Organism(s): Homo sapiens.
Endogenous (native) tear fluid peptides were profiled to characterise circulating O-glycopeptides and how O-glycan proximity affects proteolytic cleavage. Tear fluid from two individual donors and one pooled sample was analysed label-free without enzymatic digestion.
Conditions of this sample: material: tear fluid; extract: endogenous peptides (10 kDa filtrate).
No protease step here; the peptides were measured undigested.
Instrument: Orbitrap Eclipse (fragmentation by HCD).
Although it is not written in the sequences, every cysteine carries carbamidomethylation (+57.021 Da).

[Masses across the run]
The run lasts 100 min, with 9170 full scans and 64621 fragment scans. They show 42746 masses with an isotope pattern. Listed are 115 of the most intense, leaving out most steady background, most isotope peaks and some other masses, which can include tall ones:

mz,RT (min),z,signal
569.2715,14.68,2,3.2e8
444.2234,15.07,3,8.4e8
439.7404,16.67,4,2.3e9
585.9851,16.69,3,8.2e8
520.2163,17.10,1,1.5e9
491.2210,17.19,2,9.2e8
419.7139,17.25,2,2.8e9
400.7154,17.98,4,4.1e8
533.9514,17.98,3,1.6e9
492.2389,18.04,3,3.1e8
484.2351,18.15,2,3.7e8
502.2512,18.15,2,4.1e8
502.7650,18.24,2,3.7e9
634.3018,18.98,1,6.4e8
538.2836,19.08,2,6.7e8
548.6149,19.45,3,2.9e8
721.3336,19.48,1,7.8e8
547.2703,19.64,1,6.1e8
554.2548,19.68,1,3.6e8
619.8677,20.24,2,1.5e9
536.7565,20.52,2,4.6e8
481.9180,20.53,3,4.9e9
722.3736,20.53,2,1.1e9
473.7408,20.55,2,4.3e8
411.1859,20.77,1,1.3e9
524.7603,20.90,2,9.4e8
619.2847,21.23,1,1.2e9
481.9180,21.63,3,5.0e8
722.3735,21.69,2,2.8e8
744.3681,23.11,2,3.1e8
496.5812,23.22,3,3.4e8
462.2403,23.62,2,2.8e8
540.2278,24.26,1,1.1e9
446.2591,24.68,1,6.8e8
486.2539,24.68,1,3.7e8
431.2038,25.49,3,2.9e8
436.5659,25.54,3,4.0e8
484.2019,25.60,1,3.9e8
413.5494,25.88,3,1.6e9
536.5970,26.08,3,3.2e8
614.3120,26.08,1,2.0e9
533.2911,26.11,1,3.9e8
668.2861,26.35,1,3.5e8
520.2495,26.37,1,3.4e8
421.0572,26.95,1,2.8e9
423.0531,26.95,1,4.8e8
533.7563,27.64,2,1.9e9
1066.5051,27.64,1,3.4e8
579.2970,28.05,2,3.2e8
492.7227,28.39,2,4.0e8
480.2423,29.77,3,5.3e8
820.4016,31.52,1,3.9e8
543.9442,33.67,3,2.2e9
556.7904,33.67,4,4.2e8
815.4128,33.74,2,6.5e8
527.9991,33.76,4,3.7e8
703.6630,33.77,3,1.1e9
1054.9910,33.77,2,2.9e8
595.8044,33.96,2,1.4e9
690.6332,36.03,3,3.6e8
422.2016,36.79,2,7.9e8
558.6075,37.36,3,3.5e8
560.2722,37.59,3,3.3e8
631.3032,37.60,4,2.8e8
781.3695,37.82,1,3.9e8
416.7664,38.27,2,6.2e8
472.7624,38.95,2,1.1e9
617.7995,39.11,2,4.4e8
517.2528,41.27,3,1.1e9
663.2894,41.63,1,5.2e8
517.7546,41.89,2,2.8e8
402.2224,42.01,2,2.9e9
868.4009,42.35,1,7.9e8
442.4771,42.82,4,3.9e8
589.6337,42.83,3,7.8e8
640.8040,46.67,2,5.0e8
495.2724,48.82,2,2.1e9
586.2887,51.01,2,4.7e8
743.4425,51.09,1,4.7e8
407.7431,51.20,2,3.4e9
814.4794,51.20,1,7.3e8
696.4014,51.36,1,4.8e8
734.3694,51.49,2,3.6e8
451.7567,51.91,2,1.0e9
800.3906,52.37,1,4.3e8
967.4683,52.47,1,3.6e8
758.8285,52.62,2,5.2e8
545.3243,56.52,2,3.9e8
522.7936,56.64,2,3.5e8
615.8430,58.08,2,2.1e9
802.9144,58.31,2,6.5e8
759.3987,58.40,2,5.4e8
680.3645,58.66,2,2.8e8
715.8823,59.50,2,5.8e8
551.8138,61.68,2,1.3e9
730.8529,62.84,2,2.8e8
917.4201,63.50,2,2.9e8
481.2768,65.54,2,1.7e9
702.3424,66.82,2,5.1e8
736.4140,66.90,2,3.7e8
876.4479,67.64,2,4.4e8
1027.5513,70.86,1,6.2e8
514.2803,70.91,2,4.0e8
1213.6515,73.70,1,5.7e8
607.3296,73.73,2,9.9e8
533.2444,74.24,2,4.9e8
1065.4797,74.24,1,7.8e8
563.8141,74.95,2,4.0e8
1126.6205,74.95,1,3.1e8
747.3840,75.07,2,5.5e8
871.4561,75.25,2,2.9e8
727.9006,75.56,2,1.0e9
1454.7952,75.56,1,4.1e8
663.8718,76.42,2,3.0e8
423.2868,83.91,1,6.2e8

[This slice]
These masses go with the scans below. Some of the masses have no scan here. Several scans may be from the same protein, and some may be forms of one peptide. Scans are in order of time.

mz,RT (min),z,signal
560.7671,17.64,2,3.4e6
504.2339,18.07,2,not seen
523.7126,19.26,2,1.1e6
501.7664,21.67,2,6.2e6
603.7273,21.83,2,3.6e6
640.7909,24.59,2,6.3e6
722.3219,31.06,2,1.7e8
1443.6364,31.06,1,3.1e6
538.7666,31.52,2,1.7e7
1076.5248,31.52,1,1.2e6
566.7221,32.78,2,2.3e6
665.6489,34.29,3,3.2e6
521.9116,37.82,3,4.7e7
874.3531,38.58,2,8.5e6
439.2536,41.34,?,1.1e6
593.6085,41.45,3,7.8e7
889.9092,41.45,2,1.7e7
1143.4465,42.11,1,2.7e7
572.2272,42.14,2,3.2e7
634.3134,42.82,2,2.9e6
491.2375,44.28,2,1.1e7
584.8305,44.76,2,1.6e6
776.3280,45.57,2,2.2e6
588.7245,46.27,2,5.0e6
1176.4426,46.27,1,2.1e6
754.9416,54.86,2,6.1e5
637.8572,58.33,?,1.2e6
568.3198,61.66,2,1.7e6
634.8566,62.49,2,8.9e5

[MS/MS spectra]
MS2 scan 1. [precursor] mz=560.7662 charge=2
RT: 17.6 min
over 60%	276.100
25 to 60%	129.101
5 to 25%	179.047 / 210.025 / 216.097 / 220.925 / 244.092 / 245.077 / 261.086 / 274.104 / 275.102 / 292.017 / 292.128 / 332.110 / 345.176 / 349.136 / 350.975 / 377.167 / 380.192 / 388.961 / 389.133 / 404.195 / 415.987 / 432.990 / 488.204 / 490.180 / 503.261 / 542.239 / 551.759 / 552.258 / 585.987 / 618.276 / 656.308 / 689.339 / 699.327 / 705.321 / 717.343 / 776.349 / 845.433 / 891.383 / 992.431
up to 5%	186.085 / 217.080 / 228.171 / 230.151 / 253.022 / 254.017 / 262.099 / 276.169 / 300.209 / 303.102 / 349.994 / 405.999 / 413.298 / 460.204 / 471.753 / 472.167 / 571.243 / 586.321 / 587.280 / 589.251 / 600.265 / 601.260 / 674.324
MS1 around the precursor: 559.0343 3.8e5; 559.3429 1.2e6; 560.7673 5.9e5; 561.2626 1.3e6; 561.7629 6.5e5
Proposed peptide: KTDASDVKPC
Confidence in the match: very strong, 99%
Source protein: Beta-2-glycoprotein 1 (APOH, P02749)
Peak annotations:
179.047	y1
217.080	internal TD
228.171	internal VK
230.151	b2
274.104	internal DAS
276.100	y2
345.176	b3
404.195	y3
471.753	b9^2+
488.204	y9-NH3^2+
503.261	y4
551.759	precursor-H2O^2+
552.258	precursor-NH3^2+
600.265	b6-H2O
601.260	y5-NH3
618.276	b6
699.327	b7-H2O
705.321	y6
717.343	b7
776.349	y7
845.433	b8
891.383	y8
992.431	y9

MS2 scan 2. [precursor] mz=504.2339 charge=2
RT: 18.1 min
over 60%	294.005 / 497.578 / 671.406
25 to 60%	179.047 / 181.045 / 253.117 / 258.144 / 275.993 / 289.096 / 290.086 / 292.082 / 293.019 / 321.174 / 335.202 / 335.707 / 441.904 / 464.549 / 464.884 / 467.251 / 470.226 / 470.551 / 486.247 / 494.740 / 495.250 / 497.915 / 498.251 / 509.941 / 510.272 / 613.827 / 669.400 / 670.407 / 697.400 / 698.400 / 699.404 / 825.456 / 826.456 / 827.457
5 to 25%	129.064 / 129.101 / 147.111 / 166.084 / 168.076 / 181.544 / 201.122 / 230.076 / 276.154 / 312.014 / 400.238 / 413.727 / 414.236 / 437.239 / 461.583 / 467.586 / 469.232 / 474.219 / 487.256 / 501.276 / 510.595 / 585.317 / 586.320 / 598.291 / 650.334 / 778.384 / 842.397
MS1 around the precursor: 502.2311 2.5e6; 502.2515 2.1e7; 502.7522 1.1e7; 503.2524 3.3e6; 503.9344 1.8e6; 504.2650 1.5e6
Proposed peptide: DNQDTISSK
Confidence in the match: weak, 55%
Source protein: Albumin (ALB, P02769, Bos taurus), a common contaminant, if the peptide is right
Peak annotations:
129.101	y1-H2O
147.111	y1
230.076	b2
321.174	y3
650.334	y6
778.384	y7

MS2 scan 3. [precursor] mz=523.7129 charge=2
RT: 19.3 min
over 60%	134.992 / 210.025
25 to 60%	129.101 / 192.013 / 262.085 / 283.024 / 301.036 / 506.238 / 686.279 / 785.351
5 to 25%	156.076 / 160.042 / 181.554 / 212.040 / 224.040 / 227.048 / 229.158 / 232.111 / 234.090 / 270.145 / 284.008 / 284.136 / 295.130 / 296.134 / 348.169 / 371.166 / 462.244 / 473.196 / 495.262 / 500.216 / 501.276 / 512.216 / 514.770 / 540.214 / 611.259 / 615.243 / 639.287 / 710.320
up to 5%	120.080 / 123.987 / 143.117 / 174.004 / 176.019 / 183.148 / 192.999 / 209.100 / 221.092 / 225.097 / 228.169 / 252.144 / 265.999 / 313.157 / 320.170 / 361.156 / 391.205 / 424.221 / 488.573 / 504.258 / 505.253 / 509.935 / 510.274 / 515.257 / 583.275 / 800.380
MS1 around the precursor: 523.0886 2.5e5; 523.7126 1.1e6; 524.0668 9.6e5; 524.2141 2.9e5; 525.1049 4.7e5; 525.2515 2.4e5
Proposed peptide: TCVADESHAG
Confidence in the match: very strong, 99%
Source protein: Albumin (ALB, P02769, Bos taurus), a common contaminant
Peak annotations:
234.090	a2
262.085	b2
284.136	y3
361.156	b3
371.166	y4
473.196	y9^2+
500.216	y5
615.243	y6
686.279	y7
785.351	y8

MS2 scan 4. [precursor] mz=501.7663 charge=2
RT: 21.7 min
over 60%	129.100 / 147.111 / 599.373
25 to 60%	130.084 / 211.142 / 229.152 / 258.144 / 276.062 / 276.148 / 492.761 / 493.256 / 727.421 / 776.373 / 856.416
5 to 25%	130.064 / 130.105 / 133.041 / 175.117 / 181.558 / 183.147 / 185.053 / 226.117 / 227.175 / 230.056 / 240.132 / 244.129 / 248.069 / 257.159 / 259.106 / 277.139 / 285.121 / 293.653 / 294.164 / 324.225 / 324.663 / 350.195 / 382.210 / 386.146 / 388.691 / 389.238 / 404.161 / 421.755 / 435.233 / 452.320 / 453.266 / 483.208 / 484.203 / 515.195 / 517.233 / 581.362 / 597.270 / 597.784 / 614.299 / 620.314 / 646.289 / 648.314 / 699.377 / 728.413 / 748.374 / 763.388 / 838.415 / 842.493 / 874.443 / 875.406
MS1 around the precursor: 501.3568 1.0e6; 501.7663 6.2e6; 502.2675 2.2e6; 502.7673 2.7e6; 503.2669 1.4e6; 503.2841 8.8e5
Proposed peptide: CDKPLLEK
Confidence in the match: moderate, 65%
Source protein: Albumin (ALB, P02769, Bos taurus), a common contaminant, if the peptide is right
Peak annotations:
129.100	y1-H2O
130.084	y1-NH3
130.105	y1-H2O 13C
133.041	a1
147.111	y1
183.147	internal PL-CO
211.142	internal PL
227.175	internal LL
244.129	internal DK
248.069	a2
258.144	y2-H2O
276.062	b2
324.225	internal PLL
386.146	b3-H2O
389.238	y3
404.161	b3
421.755	y7^2+
452.320	internal KPLL
453.266	internal PLLE
483.208	b4-H2O
492.761	precursor-H2O^2+
493.256	precursor-NH3^2+
581.362	y5-H2O
597.270	b5-NH3
599.373	y5
614.299	b5
838.415	b7-H2O
842.493	y7
856.416	b7

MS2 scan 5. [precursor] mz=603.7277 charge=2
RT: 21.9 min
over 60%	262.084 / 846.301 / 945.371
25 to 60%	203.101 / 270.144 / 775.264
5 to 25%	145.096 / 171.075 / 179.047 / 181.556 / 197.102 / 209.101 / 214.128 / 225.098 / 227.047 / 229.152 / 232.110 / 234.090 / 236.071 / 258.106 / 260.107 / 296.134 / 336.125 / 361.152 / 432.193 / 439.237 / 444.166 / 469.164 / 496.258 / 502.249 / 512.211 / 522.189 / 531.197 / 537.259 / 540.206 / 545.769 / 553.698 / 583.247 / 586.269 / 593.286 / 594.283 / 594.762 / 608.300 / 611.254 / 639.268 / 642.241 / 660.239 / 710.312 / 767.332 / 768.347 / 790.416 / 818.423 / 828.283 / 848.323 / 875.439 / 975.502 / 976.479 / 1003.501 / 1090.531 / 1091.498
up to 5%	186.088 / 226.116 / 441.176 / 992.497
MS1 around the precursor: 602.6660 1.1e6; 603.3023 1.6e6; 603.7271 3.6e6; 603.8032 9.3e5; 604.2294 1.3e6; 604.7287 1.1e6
Compared with scan 3, the neutral mass is about 160.03 Da heavier. Shared peaks include scan 3's b2 and b3. Moved by the same mass: scan 3's y3 to 444.166 (y4 here), y4 to 531.197 (y5 here), y5 to 660.239 (y6 here), y6 to 775.264 (y7 here), y7 to 846.301 (y8 here).
Proposed peptide: TCVADESHAGC
Confidence in the match: very strong, 99%
Source protein: Albumin (ALB, P02769, Bos taurus), a common contaminant
Peak annotations:
179.047	y1
197.102	internal SH-CO
209.101	internal HA
225.098	internal SH
232.110	internal CV-CO
234.090	a2
236.071	y2
260.107	internal CV
262.084	b2
296.134	internal SHA
361.152	b3
432.193	b4
444.166	y4
469.164	internal DESH
531.197	y5
660.239	y6
775.264	y7
828.283	y8-H2O
846.301	y8
945.371	y9

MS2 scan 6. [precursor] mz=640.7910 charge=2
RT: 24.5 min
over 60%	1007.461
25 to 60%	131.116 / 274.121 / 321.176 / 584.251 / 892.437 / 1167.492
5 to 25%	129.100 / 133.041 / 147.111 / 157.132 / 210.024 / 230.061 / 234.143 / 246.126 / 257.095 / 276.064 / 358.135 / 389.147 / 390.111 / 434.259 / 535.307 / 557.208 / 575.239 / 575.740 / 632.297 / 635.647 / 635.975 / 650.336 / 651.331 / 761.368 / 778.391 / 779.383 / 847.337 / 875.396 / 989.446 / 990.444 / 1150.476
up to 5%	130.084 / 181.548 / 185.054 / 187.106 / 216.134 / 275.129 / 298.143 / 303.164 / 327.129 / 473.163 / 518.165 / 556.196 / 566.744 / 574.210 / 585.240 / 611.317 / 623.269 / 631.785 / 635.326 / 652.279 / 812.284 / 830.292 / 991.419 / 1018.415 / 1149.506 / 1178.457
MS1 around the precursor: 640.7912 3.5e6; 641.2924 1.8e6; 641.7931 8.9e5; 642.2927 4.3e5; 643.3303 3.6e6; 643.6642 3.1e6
Proposed peptide: ICDNQDTISSK
Confidence in the match: very strong, 99%
Source protein: Albumin (ALB, P02769, Bos taurus), a common contaminant
Peak annotations:
129.100	y1-H2O
130.084	y1-NH3
133.041	imm. C(cam)
147.111	y1
216.134	y2-H2O
234.143	y2
246.126	a2
274.121	b2
276.064	internal CD
303.164	y3-H2O
321.176	y3
358.135	internal DNQ
389.147	b3
434.259	y4
473.163	internal DNQD
518.165	internal CDNQ
535.307	y5
575.239	y10-H2O^2+
575.740	y10-NH3^2+
584.251	y10^2+
631.785	precursor-H2O^2+
650.336	y6
761.368	y7-NH3
778.391	y7
830.292	b7-NH3
892.437	y8
989.446	y9-H2O
990.444	y9-NH3
1007.461	y9
1150.476	y10-NH3
1167.492	y10

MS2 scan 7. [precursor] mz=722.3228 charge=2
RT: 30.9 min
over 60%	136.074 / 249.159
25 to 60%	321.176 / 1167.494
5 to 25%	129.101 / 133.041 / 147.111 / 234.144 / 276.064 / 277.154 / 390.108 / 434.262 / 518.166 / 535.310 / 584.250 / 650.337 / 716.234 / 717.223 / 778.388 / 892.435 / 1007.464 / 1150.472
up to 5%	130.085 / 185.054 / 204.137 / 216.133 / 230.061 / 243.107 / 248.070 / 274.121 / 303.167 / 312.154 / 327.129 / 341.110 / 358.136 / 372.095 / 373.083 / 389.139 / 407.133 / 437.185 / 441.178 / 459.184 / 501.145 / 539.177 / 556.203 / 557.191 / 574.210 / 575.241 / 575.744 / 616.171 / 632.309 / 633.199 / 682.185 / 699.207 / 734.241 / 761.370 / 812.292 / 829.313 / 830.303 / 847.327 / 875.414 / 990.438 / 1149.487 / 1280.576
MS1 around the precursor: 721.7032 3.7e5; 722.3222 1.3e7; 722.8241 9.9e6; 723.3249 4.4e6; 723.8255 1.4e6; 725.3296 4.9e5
Compared with scan 6, this peptide measures about 163.06 Da heavier. Shared peaks include that scan's y4, y5, y6, y7, y8, y9, y10 and y10^2+. Shifted by that mass: scan 6's b2 to 437.185 (b3 here).
Proposed peptide: YICDNQDTISSK
Confidence in the match: very strong, 99%
Source protein: Albumin (ALB, P02769, Bos taurus), a common contaminant
Peak annotations:
129.101	y1-H2O
130.085	y1-NH3
133.041	imm. C(cam)
136.074	imm. Y
147.111	y1
216.133	y2-H2O
234.144	y2
243.107	internal NQ
248.070	internal CD-CO
249.159	a2
274.121	internal IC
276.064	internal CD
277.154	b2
303.167	y3-H2O
321.176	y3
358.136	internal DNQ
390.108	internal CDN
434.262	y4
437.185	b3
459.184	internal NQDT
518.166	internal CDNQ
535.310	y5
575.241	y10-H2O^2+
575.744	y10-H2O^2+ 13C
584.250	y10^2+
650.337	y6
761.370	y7-NH3
778.388	y7
875.414	y8-NH3
892.435	y8
990.438	y9-NH3
1007.464	y9
1149.487	y10-H2O
1150.472	y10-NH3
1167.494	y10
1280.576	y11

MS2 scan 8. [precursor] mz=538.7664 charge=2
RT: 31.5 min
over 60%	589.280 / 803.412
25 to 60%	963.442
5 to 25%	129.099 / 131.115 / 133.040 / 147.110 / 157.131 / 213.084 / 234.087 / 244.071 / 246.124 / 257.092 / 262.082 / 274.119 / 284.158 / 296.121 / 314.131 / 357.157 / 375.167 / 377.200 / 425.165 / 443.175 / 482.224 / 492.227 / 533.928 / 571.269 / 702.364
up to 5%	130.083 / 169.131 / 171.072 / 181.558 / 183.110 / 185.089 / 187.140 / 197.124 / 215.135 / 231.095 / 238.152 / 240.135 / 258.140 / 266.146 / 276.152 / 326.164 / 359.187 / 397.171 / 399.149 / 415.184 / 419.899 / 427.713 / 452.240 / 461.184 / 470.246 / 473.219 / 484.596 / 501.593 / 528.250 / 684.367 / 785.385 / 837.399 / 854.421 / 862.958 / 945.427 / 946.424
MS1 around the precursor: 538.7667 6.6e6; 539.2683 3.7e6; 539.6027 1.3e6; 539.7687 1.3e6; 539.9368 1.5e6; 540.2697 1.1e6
Proposed peptide: ICTLPDTEK
Confidence in the match: very strong, 99%
Source protein: Albumin (ALB, P02769, Bos taurus), a common contaminant
Peak annotations:
130.083	y1-NH3
147.110	y1
185.089	internal PD-CO
213.084	internal PD
231.095	internal TE
234.087	internal CT-CO
246.124	a2
258.140	y2-H2O
262.082	internal CT
274.119	b2
276.152	y2
296.121	internal PDT-H2O
314.131	internal PDT
357.157	b3-H2O
359.187	y3-H2O
375.167	b3
377.200	y3
443.175	internal PDTE
470.246	b4-H2O
473.219	y8-H2O^2+
482.224	y8^2+
492.227	y4
571.269	y5-H2O
589.280	y5
702.364	y6
803.412	y7
945.427	y8-H2O
946.424	y8-NH3
963.442	y8

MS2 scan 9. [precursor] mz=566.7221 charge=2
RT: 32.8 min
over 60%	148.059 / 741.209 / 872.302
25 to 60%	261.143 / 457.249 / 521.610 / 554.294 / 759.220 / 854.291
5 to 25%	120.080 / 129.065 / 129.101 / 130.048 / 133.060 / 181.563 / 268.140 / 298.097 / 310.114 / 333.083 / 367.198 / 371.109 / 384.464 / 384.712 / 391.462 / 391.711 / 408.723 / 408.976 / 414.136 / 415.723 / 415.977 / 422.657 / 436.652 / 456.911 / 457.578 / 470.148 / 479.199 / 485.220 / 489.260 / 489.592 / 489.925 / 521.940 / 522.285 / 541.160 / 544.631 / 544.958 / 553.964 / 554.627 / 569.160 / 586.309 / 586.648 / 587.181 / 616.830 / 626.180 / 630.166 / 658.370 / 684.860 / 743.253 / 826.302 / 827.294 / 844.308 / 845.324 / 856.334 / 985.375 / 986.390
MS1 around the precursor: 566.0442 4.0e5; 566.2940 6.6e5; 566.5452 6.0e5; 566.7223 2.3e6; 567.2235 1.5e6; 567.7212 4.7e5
Proposed peptide: ECCHGDLLE
Confidence in the match: strong, 85%
Source protein: Albumin (ALB, P02769, Bos taurus), a common contaminant
Peak annotations:
130.048	y1-H2O
148.059	y1
261.143	y2
298.097	internal CH
310.114	internal HGD
371.109	b6-H2O^2+
436.652	b7^2+
489.260	y4
569.160	b4-H2O
587.181	b4
626.180	b5-H2O
741.209	b6-H2O
759.220	b6
844.308	a7
854.291	b7-H2O
872.302	b7
985.375	b8

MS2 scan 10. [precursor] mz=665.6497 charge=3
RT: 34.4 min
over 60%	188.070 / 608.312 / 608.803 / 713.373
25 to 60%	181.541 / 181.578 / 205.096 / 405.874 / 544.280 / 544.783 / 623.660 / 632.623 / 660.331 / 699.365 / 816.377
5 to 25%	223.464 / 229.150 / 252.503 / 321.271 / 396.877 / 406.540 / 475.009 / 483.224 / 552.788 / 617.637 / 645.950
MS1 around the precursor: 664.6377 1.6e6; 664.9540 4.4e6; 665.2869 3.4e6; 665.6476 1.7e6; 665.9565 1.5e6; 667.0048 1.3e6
Proposed peptide: no confident match

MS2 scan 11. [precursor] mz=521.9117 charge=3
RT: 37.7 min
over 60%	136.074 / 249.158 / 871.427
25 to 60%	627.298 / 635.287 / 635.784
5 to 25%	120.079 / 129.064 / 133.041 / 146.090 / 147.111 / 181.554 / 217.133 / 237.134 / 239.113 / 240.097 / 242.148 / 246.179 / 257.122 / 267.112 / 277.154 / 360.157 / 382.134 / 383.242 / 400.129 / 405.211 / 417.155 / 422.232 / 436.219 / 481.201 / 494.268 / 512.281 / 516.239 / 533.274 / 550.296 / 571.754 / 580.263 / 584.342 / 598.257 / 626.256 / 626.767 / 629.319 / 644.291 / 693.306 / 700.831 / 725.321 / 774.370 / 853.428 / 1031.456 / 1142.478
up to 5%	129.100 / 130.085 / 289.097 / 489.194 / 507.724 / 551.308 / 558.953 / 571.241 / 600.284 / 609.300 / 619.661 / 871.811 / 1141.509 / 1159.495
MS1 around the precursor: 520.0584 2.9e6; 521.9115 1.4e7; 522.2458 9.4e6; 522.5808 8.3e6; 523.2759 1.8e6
Proposed peptide: YLQQCPFDEHVK
Confidence in the match: very strong, 98%
Source protein: Albumin (ALB, P02769, Bos taurus), a common contaminant
Peak annotations:
120.079	imm. F
129.100	y1-H2O
130.085	y1-NH3
133.041	imm. C(cam)
136.074	imm. Y
147.111	y1
237.134	internal HV
242.148	internal LQ
246.179	y2
249.158	a2
257.122	internal QQ
277.154	b2
289.097	internal QC
360.157	internal PFD
382.134	internal DEH
383.242	y3
405.211	b3
417.155	internal QQC
436.219	y7^2+
481.201	internal DEHV
489.194	internal PFDE
494.268	y4-H2O
507.724	y8-NH3^2+
512.281	y4
516.239	y8^2+
533.274	b4
571.754	y9-NH3^2+
580.263	y9^2+
609.300	y5-H2O
626.256	internal PFDEH
627.298	y5
635.287	y10-H2O^2+
635.784	y10-NH3^2+
644.291	y10^2+
693.306	b5
700.831	y11^2+
725.321	internal PFDEHV
774.370	y6
853.428	y7-H2O
871.427	y7
1031.456	y8
1141.509	y9-H2O
1142.478	y9-NH3

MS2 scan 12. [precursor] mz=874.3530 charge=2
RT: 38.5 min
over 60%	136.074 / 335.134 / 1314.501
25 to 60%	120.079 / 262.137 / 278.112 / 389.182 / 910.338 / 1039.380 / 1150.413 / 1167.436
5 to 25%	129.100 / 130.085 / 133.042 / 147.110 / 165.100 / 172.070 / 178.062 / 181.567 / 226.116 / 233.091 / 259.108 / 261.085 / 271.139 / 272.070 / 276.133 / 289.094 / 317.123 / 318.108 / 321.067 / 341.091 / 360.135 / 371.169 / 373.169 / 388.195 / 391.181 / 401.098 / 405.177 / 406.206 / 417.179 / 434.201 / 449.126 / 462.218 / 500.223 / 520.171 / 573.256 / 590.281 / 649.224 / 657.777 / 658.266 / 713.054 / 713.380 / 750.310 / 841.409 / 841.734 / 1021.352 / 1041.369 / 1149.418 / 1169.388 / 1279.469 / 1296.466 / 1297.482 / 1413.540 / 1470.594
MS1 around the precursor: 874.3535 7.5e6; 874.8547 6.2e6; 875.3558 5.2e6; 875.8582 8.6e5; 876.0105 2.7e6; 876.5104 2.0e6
Proposed peptide: YNGVFQECCQAEDK
Confidence in the match: very strong, 99%
Source protein: Albumin (ALB, P02769, Bos taurus), a common contaminant
Peak annotations:
120.079	imm. F
129.100	y1-H2O
130.085	y1-NH3
133.042	imm. C(cam)
136.074	imm. Y
147.110	y1
172.070	internal NG
261.085	b2-NH3
262.137	y2
271.139	internal NGV
276.133	internal FQ
278.112	b2
289.094	internal CQ
317.123	b3-H2O
318.108	b3-NH3
321.067	internal CC
335.134	b3
360.135	internal CQA
373.169	y3-H2O
391.181	y3
405.177	internal FQE
406.206	a4
417.179	b4-NH3
434.201	b4
449.126	internal CCQ
462.218	y4
573.256	y5-NH3
590.281	y5
750.310	y6
910.338	y7
1039.380	y8
1149.418	y9-H2O
1150.413	y9-NH3
1167.436	y9
1297.482	y10-NH3
1314.501	y10
1470.594	y12

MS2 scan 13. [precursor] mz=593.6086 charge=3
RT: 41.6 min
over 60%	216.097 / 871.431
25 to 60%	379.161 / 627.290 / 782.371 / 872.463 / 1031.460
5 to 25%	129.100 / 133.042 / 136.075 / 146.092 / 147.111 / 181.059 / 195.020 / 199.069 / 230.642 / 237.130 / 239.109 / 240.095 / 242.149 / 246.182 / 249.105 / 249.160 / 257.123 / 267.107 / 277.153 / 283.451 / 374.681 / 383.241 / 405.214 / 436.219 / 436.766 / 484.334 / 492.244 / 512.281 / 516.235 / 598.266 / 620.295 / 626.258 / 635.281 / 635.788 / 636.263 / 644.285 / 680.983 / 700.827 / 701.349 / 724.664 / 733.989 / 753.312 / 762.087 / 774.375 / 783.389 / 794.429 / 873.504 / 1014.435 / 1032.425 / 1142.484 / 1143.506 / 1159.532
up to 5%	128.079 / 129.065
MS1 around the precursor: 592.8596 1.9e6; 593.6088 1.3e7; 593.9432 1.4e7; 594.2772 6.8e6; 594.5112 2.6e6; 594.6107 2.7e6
Relative to scan 11, this peptide measures about 215.09 Da heavier. Recurring here: that scan's y4, y6, y7, y7^2+, y8, y8^2+, y10^2+ and y11^2+. Moved by the same mass: scan 11's b2 to 492.244 (b4 here), b3 to 620.295 (b5 here).
Proposed peptide: SQYLQQCPFDEHVK
Confidence in the match: very strong, 99%
Source protein: Albumin (ALB, P02769, Bos taurus), a common contaminant
Peak annotations:
133.042	imm. C(cam)
136.075	imm. Y
147.111	y1
199.069	b2-NH3
216.097	b2
242.149	internal LQ
246.182	y2
249.160	internal YL-CO
257.123	internal QQ
267.107	internal EH
277.153	internal YL
379.161	b3
383.241	y3
405.214	internal QYL
436.219	y7^2+
492.244	b4
512.281	y4
516.235	y8^2+
620.295	b5
626.258	internal PFDEH
635.281	y10-H2O^2+
635.788	y10-NH3^2+
644.285	y10^2+
700.827	y11^2+
774.375	y6
782.371	y12^2+
871.431	y7
1014.435	y8-NH3
1031.460	y8
1142.484	y9-NH3
1159.532	y9

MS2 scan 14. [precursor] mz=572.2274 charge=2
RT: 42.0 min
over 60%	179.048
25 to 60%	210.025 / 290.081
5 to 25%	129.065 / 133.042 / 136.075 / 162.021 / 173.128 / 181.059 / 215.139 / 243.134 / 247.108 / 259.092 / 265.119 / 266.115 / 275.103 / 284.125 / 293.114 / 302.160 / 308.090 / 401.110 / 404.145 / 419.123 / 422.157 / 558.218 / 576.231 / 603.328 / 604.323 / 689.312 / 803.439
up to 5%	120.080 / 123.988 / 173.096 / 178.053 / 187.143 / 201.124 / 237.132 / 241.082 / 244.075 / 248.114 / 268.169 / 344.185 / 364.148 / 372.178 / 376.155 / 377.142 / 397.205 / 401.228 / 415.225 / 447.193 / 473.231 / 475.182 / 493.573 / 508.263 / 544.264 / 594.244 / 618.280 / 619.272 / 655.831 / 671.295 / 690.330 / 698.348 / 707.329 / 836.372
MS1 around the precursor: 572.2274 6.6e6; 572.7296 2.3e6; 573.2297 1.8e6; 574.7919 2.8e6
Proposed peptide: EYEATLEEC
Confidence in the match: very strong, 99%
Source protein: Albumin (ALB, P02769, Bos taurus), a common contaminant
Peak annotations:
133.042	imm. C(cam)
136.075	imm. Y
179.048	y1
187.143	internal TL-CO
215.139	internal TL
241.082	internal EE-H2O
243.134	internal LE
259.092	internal EE
265.119	a2
275.103	b2-H2O
290.081	y2-H2O
293.114	b2
308.090	y2
344.185	internal TLE
372.178	internal LEE
404.145	b3-H2O
419.123	y3-H2O
422.157	b3
475.182	b4-H2O
576.231	b5-H2O
594.244	b5
689.312	b6-H2O
707.329	b6
836.372	b7

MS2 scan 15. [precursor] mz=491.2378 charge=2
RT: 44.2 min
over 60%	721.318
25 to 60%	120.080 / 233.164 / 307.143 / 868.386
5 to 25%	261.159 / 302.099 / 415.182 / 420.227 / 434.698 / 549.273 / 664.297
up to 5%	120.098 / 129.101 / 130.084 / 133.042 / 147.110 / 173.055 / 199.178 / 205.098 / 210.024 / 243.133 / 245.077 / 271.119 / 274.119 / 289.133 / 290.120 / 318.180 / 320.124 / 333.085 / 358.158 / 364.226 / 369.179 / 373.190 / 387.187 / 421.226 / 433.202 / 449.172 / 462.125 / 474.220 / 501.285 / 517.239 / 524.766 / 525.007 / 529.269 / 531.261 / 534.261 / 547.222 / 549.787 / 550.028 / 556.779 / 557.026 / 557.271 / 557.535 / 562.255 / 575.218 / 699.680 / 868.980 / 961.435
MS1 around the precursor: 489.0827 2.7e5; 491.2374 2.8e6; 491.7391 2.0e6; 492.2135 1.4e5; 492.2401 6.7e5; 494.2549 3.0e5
Proposed peptide: LFGDELCK
Confidence in the match: very strong, 99%
Source protein: Albumin (ALB, P02769, Bos taurus), a common contaminant
Peak annotations:
120.080	imm. F
129.101	y1-H2O
130.084	y1-NH3
133.042	imm. C(cam)
173.055	internal GD
205.098	internal FG
233.164	a2
243.133	internal EL
245.077	internal DE
261.159	b2
274.119	internal LC
289.133	y2-H2O
290.120	y2-NH3
302.099	internal GDE
307.143	y2
318.180	b3
320.124	internal FGD
358.158	internal DEL
415.182	internal GDEL
420.227	y3
433.202	b4
434.698	y7^2+
531.261	y4-H2O
549.273	y4
562.255	b5
664.297	y5
721.318	y6
868.386	y7

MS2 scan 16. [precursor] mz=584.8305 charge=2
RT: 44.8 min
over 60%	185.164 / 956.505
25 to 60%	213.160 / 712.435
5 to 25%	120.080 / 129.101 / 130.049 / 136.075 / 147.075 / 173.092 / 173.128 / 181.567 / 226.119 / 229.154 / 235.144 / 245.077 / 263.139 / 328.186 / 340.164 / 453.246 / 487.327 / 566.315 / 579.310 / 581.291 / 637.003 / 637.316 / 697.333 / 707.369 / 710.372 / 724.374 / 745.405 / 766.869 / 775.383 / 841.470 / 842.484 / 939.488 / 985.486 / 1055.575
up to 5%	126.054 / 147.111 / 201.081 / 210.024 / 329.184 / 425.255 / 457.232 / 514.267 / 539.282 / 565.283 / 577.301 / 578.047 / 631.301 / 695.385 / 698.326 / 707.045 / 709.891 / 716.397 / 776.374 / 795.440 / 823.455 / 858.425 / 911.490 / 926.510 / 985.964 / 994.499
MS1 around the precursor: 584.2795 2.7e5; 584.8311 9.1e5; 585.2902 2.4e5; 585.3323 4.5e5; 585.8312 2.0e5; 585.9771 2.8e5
Proposed peptide: LVDEPQNLIK
Confidence in the match: very strong, 98%
Source protein: Albumin (ALB, P02769, Bos taurus), a common contaminant
Peak annotations:
129.101	y1-H2O
147.111	y1
185.164	a2
213.160	b2
226.119	internal PQ
245.077	internal DE
328.186	b3
340.164	internal PQN
453.246	internal PQNL
457.232	b4
487.327	y4
712.435	y6
841.470	y7
939.488	y8-NH3
956.505	y8
1055.575	y9

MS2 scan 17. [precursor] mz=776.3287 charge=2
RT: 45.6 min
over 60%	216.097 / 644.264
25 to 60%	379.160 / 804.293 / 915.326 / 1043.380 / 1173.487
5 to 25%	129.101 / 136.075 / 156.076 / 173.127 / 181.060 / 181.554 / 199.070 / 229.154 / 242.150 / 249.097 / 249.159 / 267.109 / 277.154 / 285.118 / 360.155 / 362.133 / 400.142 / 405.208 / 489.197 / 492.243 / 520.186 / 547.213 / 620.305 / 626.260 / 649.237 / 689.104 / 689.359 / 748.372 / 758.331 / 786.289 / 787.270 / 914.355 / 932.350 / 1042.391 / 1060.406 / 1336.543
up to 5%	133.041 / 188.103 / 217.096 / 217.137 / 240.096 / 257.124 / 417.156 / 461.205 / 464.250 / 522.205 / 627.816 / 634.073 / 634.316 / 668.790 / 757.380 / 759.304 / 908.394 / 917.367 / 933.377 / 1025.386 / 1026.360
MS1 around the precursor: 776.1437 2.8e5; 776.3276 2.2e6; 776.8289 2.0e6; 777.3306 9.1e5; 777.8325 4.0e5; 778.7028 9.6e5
Against scan 13, this peptide measures about 227.16 Da lighter. The peaks in common include scan 13's b2, b3, b4 and b5. Moved by the same mass: scan 13's y3 to 156.076 (y1 here), y4 to 285.118 (y2 here), y6 to 547.213 (y4 here), y7 to 644.264 (y5 here), y8 to 804.293 (y6 here).
Proposed peptide: SQYLQQCPFDEH
Confidence in the match: very strong, 99%
Source protein: Albumin (ALB, P02769, Bos taurus), a common contaminant
Peak annotations:
133.041	imm. C(cam)
136.075	imm. Y
156.076	y1
188.103	a2
199.070	b2-NH3
216.097	b2
242.150	internal LQ
249.159	internal YL-CO
257.124	internal QQ
267.109	y2-H2O
277.154	internal YL
285.118	y2
360.155	internal PFD
362.133	b3-NH3
379.160	b3
400.142	y3
405.208	internal QYL
417.156	internal QQC
464.250	a4
489.197	internal PFDE
492.243	b4
520.186	internal CPFD
547.213	y4
620.305	b5
626.260	y5-H2O
644.264	y5
668.790	y10^2+
786.289	y6-H2O
804.293	y6
908.394	b7
915.326	y7-NH3
932.350	y7
1042.391	y8-H2O
1043.380	y8-NH3
1060.406	y8
1173.487	y9
1336.543	y10

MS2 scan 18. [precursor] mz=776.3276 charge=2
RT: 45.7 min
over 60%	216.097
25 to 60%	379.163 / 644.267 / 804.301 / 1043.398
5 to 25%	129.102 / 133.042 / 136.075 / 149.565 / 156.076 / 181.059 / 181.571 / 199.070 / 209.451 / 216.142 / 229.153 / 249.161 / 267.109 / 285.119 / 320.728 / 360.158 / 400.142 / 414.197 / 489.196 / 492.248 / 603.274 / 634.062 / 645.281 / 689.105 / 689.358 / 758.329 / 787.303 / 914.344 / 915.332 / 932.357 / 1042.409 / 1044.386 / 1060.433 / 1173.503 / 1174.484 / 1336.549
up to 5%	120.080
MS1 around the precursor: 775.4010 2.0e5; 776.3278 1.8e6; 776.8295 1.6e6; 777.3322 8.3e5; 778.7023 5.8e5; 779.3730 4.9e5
Same precursor as scan 17 and at about the same time. Shared peaks include scan 17's y1, y2, y3, y5, y6, y7, y9 and y10.
Proposed peptide: SQYLQQCPFDEH
Confidence in the match: very strong, 99%
Source protein: Albumin (ALB, P02769, Bos taurus), a common contaminant
Peak annotations:
120.080	imm. F
133.042	imm. C(cam)
136.075	imm. Y
156.076	y1
199.070	b2-NH3
216.097	b2
267.109	y2-H2O
285.119	y2
360.158	internal PFD
379.163	b3
400.142	y3
489.196	internal PFDE
492.248	b4
603.274	b5-NH3
644.267	y5
804.301	y6
914.344	y7-H2O
915.332	y7-NH3
932.357	y7
1042.409	y8-H2O
1043.398	y8-NH3
1060.433	y8
1173.503	y9
1336.549	y10

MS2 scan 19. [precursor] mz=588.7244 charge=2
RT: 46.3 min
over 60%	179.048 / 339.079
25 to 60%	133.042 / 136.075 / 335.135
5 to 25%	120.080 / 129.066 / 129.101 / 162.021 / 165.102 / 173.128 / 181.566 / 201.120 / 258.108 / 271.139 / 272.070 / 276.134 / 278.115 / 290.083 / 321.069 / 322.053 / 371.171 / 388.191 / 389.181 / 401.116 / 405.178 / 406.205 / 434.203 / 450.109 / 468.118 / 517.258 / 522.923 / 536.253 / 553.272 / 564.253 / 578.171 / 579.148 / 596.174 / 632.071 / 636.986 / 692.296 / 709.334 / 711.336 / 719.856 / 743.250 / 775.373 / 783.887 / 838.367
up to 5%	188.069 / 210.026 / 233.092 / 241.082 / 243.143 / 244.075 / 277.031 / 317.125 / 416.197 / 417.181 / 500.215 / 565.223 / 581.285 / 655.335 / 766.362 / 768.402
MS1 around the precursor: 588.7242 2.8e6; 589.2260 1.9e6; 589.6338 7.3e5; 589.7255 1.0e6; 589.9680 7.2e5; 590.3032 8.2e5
Relative to scan 12, this peptide measures about 571.26 Da lighter. Recurring here: that scan's b2, b3 and b4. Moved by the same mass: scan 12's y6 to 179.048 (y1 here), y7 to 339.079 (y2 here), y8 to 468.118 (y3 here), y9 to 596.174 (y4 here), y10 to 743.250 (y5 here).
Proposed peptide: YNGVFQECC
Confidence in the match: very strong, 99%
Source protein: Albumin (ALB, P02769, Bos taurus), a common contaminant
Peak annotations:
120.080	imm. F
133.042	imm. C(cam)
136.075	imm. Y
179.048	y1
258.108	internal QE
271.139	internal NGV
272.070	internal EC-H2O
276.134	internal FQ
278.115	b2
290.083	internal EC
317.125	b3-H2O
321.069	y2-H2O
335.135	b3
339.079	y2
405.178	internal FQE
416.197	b4-H2O
417.181	b4-NH3
434.203	b4
450.109	y3-H2O
468.118	y3
564.253	b5-NH3
578.171	y4-H2O
579.148	y4-NH3
596.174	y4
692.296	b6-NH3
709.334	b6
743.250	y5
838.367	b7

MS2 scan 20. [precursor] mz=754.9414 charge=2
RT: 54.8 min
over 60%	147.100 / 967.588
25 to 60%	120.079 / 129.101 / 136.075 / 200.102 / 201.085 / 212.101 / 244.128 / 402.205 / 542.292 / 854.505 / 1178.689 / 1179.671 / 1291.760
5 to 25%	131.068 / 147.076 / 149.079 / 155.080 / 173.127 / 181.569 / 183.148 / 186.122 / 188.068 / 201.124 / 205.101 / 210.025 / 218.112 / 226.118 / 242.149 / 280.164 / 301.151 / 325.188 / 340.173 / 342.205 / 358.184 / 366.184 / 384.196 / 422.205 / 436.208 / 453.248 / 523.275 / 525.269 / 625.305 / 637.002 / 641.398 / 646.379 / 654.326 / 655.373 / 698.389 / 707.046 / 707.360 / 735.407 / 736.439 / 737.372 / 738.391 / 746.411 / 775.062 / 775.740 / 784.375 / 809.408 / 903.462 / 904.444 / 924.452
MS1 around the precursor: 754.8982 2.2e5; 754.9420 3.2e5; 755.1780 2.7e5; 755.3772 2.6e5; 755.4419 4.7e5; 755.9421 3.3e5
Proposed peptide: KVTIAQGGVLPNIQA
Confidence in the match: strong, 90%
Source protein: Histone H2A type 1-D (H2AC7, P20671) (or a close relative)
Peak annotations:
200.102	y2-H2O
201.085	y2-NH3
218.112	y2
325.188	internal LPN
525.269	y5-NH3
542.292	y5
641.398	b6
646.379	b13^2+
655.373	y6
854.505	b9
967.588	b10
1178.689	b12
1291.760	b13

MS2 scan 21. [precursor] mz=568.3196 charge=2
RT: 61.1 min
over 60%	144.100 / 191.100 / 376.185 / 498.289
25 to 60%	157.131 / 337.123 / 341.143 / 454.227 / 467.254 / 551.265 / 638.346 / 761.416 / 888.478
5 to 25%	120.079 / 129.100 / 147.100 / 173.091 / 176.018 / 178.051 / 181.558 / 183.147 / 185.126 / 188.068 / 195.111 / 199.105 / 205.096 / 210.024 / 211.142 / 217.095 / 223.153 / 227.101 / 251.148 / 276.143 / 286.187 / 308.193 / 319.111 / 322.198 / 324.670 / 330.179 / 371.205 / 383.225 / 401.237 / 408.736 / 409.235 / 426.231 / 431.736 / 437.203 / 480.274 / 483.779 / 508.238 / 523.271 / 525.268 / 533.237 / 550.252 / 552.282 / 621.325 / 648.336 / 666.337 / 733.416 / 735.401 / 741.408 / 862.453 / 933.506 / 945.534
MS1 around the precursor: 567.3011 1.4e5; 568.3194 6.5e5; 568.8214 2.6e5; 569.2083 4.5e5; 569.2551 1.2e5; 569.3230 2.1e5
Proposed peptide: AIPENLPPLTA
Confidence in the match: very strong, 99%
Source protein: Albumin (ALB, P02769, Bos taurus), a common contaminant
Peak annotations:
157.131	a2
173.091	y2-H2O
185.126	b2
191.100	y2
308.193	internal LPP
341.143	internal PEN
383.225	y4-H2O
401.237	y4
454.227	internal IPEN
480.274	y5-H2O
498.289	y5
508.238	b5-NH3
525.268	b5
621.325	b6-NH3
638.346	b6
735.401	b7
933.506	y9-H2O
945.534	b9

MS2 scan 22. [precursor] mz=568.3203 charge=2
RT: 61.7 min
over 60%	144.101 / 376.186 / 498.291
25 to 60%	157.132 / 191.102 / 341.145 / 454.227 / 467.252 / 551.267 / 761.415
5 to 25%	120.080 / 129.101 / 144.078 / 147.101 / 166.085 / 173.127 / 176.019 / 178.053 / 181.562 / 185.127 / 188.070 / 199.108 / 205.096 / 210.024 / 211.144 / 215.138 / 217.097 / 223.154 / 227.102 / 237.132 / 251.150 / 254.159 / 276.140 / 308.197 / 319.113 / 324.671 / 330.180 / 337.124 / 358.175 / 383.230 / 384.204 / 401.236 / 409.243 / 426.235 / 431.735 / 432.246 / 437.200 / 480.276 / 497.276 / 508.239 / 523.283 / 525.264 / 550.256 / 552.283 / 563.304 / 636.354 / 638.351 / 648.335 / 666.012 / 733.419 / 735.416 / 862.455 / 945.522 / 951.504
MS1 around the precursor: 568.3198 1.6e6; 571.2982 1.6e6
Same precursor as scan 21. The peaks in common include that scan's b2, b5, b6, b9, y2, y4 and y5.
Proposed peptide: AIPENLPPLTA
Confidence in the match: very strong, 99%
Source protein: Albumin (ALB, P02769, Bos taurus), a common contaminant
Peak annotations:
157.132	a2
185.127	b2
191.102	y2
308.197	internal LPP
341.145	internal PEN
383.230	y4-H2O
401.236	y4
409.243	internal PPLT
454.227	internal IPEN
480.276	y5-H2O
498.291	y5
508.239	b5-NH3
525.264	b5
638.351	b6
648.335	internal PENLPP
945.522	b9
951.504	y9

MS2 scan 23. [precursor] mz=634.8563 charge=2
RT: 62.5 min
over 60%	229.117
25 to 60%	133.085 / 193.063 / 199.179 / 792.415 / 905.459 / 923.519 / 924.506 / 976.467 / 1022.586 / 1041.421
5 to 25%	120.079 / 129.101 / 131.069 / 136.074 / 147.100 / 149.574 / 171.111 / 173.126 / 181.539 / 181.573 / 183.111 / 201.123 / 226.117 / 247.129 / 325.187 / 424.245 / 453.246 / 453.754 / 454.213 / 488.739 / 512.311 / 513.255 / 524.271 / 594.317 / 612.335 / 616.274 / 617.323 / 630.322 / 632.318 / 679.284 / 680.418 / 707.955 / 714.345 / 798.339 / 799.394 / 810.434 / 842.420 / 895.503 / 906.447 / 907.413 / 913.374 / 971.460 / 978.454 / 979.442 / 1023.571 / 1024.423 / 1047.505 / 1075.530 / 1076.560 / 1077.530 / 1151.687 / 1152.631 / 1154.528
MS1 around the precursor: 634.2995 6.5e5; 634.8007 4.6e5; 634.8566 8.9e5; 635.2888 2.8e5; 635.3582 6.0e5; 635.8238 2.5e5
Proposed peptide: VPQVSTPTLVEV
Confidence in the match: strong, 90%
Source protein: Albumin (ALB, P02769, Bos taurus), a common contaminant
Peak annotations:
229.117	y2-H2O
247.129	y2
325.187	b3
612.335	b6
810.434	b8
923.519	b9
1022.586	b10

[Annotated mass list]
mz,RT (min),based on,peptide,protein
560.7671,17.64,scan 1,KTDASDVKPC,APOH
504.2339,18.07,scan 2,DNQDTISSK (uncertain),"ALB of Bos taurus, a contaminant, if the peptide is right"
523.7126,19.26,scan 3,TCVADESHAG,"ALB of Bos taurus, a contaminant"
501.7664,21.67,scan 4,CDKPLLEK (uncertain),"ALB of Bos taurus, a contaminant, if the peptide is right"
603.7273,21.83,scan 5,TCVADESHAGC,"ALB of Bos taurus, a contaminant"
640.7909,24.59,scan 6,ICDNQDTISSK,"ALB of Bos taurus, a contaminant"
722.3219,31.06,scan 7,YICDNQDTISSK,"ALB of Bos taurus, a contaminant"
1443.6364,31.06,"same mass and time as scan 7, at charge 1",YICDNQDTISSK,"ALB of Bos taurus, a contaminant"
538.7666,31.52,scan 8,ICTLPDTEK,"ALB of Bos taurus, a contaminant"
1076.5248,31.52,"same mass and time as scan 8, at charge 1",ICTLPDTEK,"ALB of Bos taurus, a contaminant"
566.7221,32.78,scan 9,ECCHGDLLE,"ALB of Bos taurus, a contaminant"
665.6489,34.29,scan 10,unknown,-
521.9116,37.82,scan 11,YLQQCPFDEHVK,"ALB of Bos taurus, a contaminant"
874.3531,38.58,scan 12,YNGVFQECCQAEDK,"ALB of Bos taurus, a contaminant"
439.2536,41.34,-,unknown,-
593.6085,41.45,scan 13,SQYLQQCPFDEHVK,"ALB of Bos taurus, a contaminant"
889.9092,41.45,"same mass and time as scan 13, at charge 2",SQYLQQCPFDEHVK,"ALB of Bos taurus, a contaminant"
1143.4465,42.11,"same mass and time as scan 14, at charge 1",EYEATLEEC,"ALB of Bos taurus, a contaminant"
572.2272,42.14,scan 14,EYEATLEEC,"ALB of Bos taurus, a contaminant"
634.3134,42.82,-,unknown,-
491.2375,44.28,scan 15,LFGDELCK,"ALB of Bos taurus, a contaminant"
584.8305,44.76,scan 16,LVDEPQNLIK,"ALB of Bos taurus, a contaminant"
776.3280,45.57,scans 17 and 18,SQYLQQCPFDEH,"ALB of Bos taurus, a contaminant"
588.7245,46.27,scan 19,YNGVFQECC,"ALB of Bos taurus, a contaminant"
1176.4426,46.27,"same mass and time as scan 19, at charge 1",YNGVFQECC,"ALB of Bos taurus, a contaminant"
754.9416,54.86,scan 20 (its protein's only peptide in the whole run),KVTIAQGGVLPNIQA,H2AC7 (or a close relative) (rests on one peptide)
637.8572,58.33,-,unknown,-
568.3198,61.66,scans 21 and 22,AIPENLPPLTA,"ALB of Bos taurus, a contaminant"
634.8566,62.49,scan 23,VPQVSTPTLVEV,"ALB of Bos taurus, a contaminant"

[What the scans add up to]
- Scans 3, 5, 6, 7, 8, 9, 11, 12, 13, 14, 15, 16, 17, 18, 19, 21, 22 and 23: 16 peptides of Albumin (ALB, P02769, Bos taurus), a common contaminant. These scans cover residues 52-65, 76-86, 93-100, 184-197, 267-275, 286-297, 320-330, 375-383, 403-412, 438-449 and 536-544 of its 607 residues. Scans 2 and 4 may belong here too.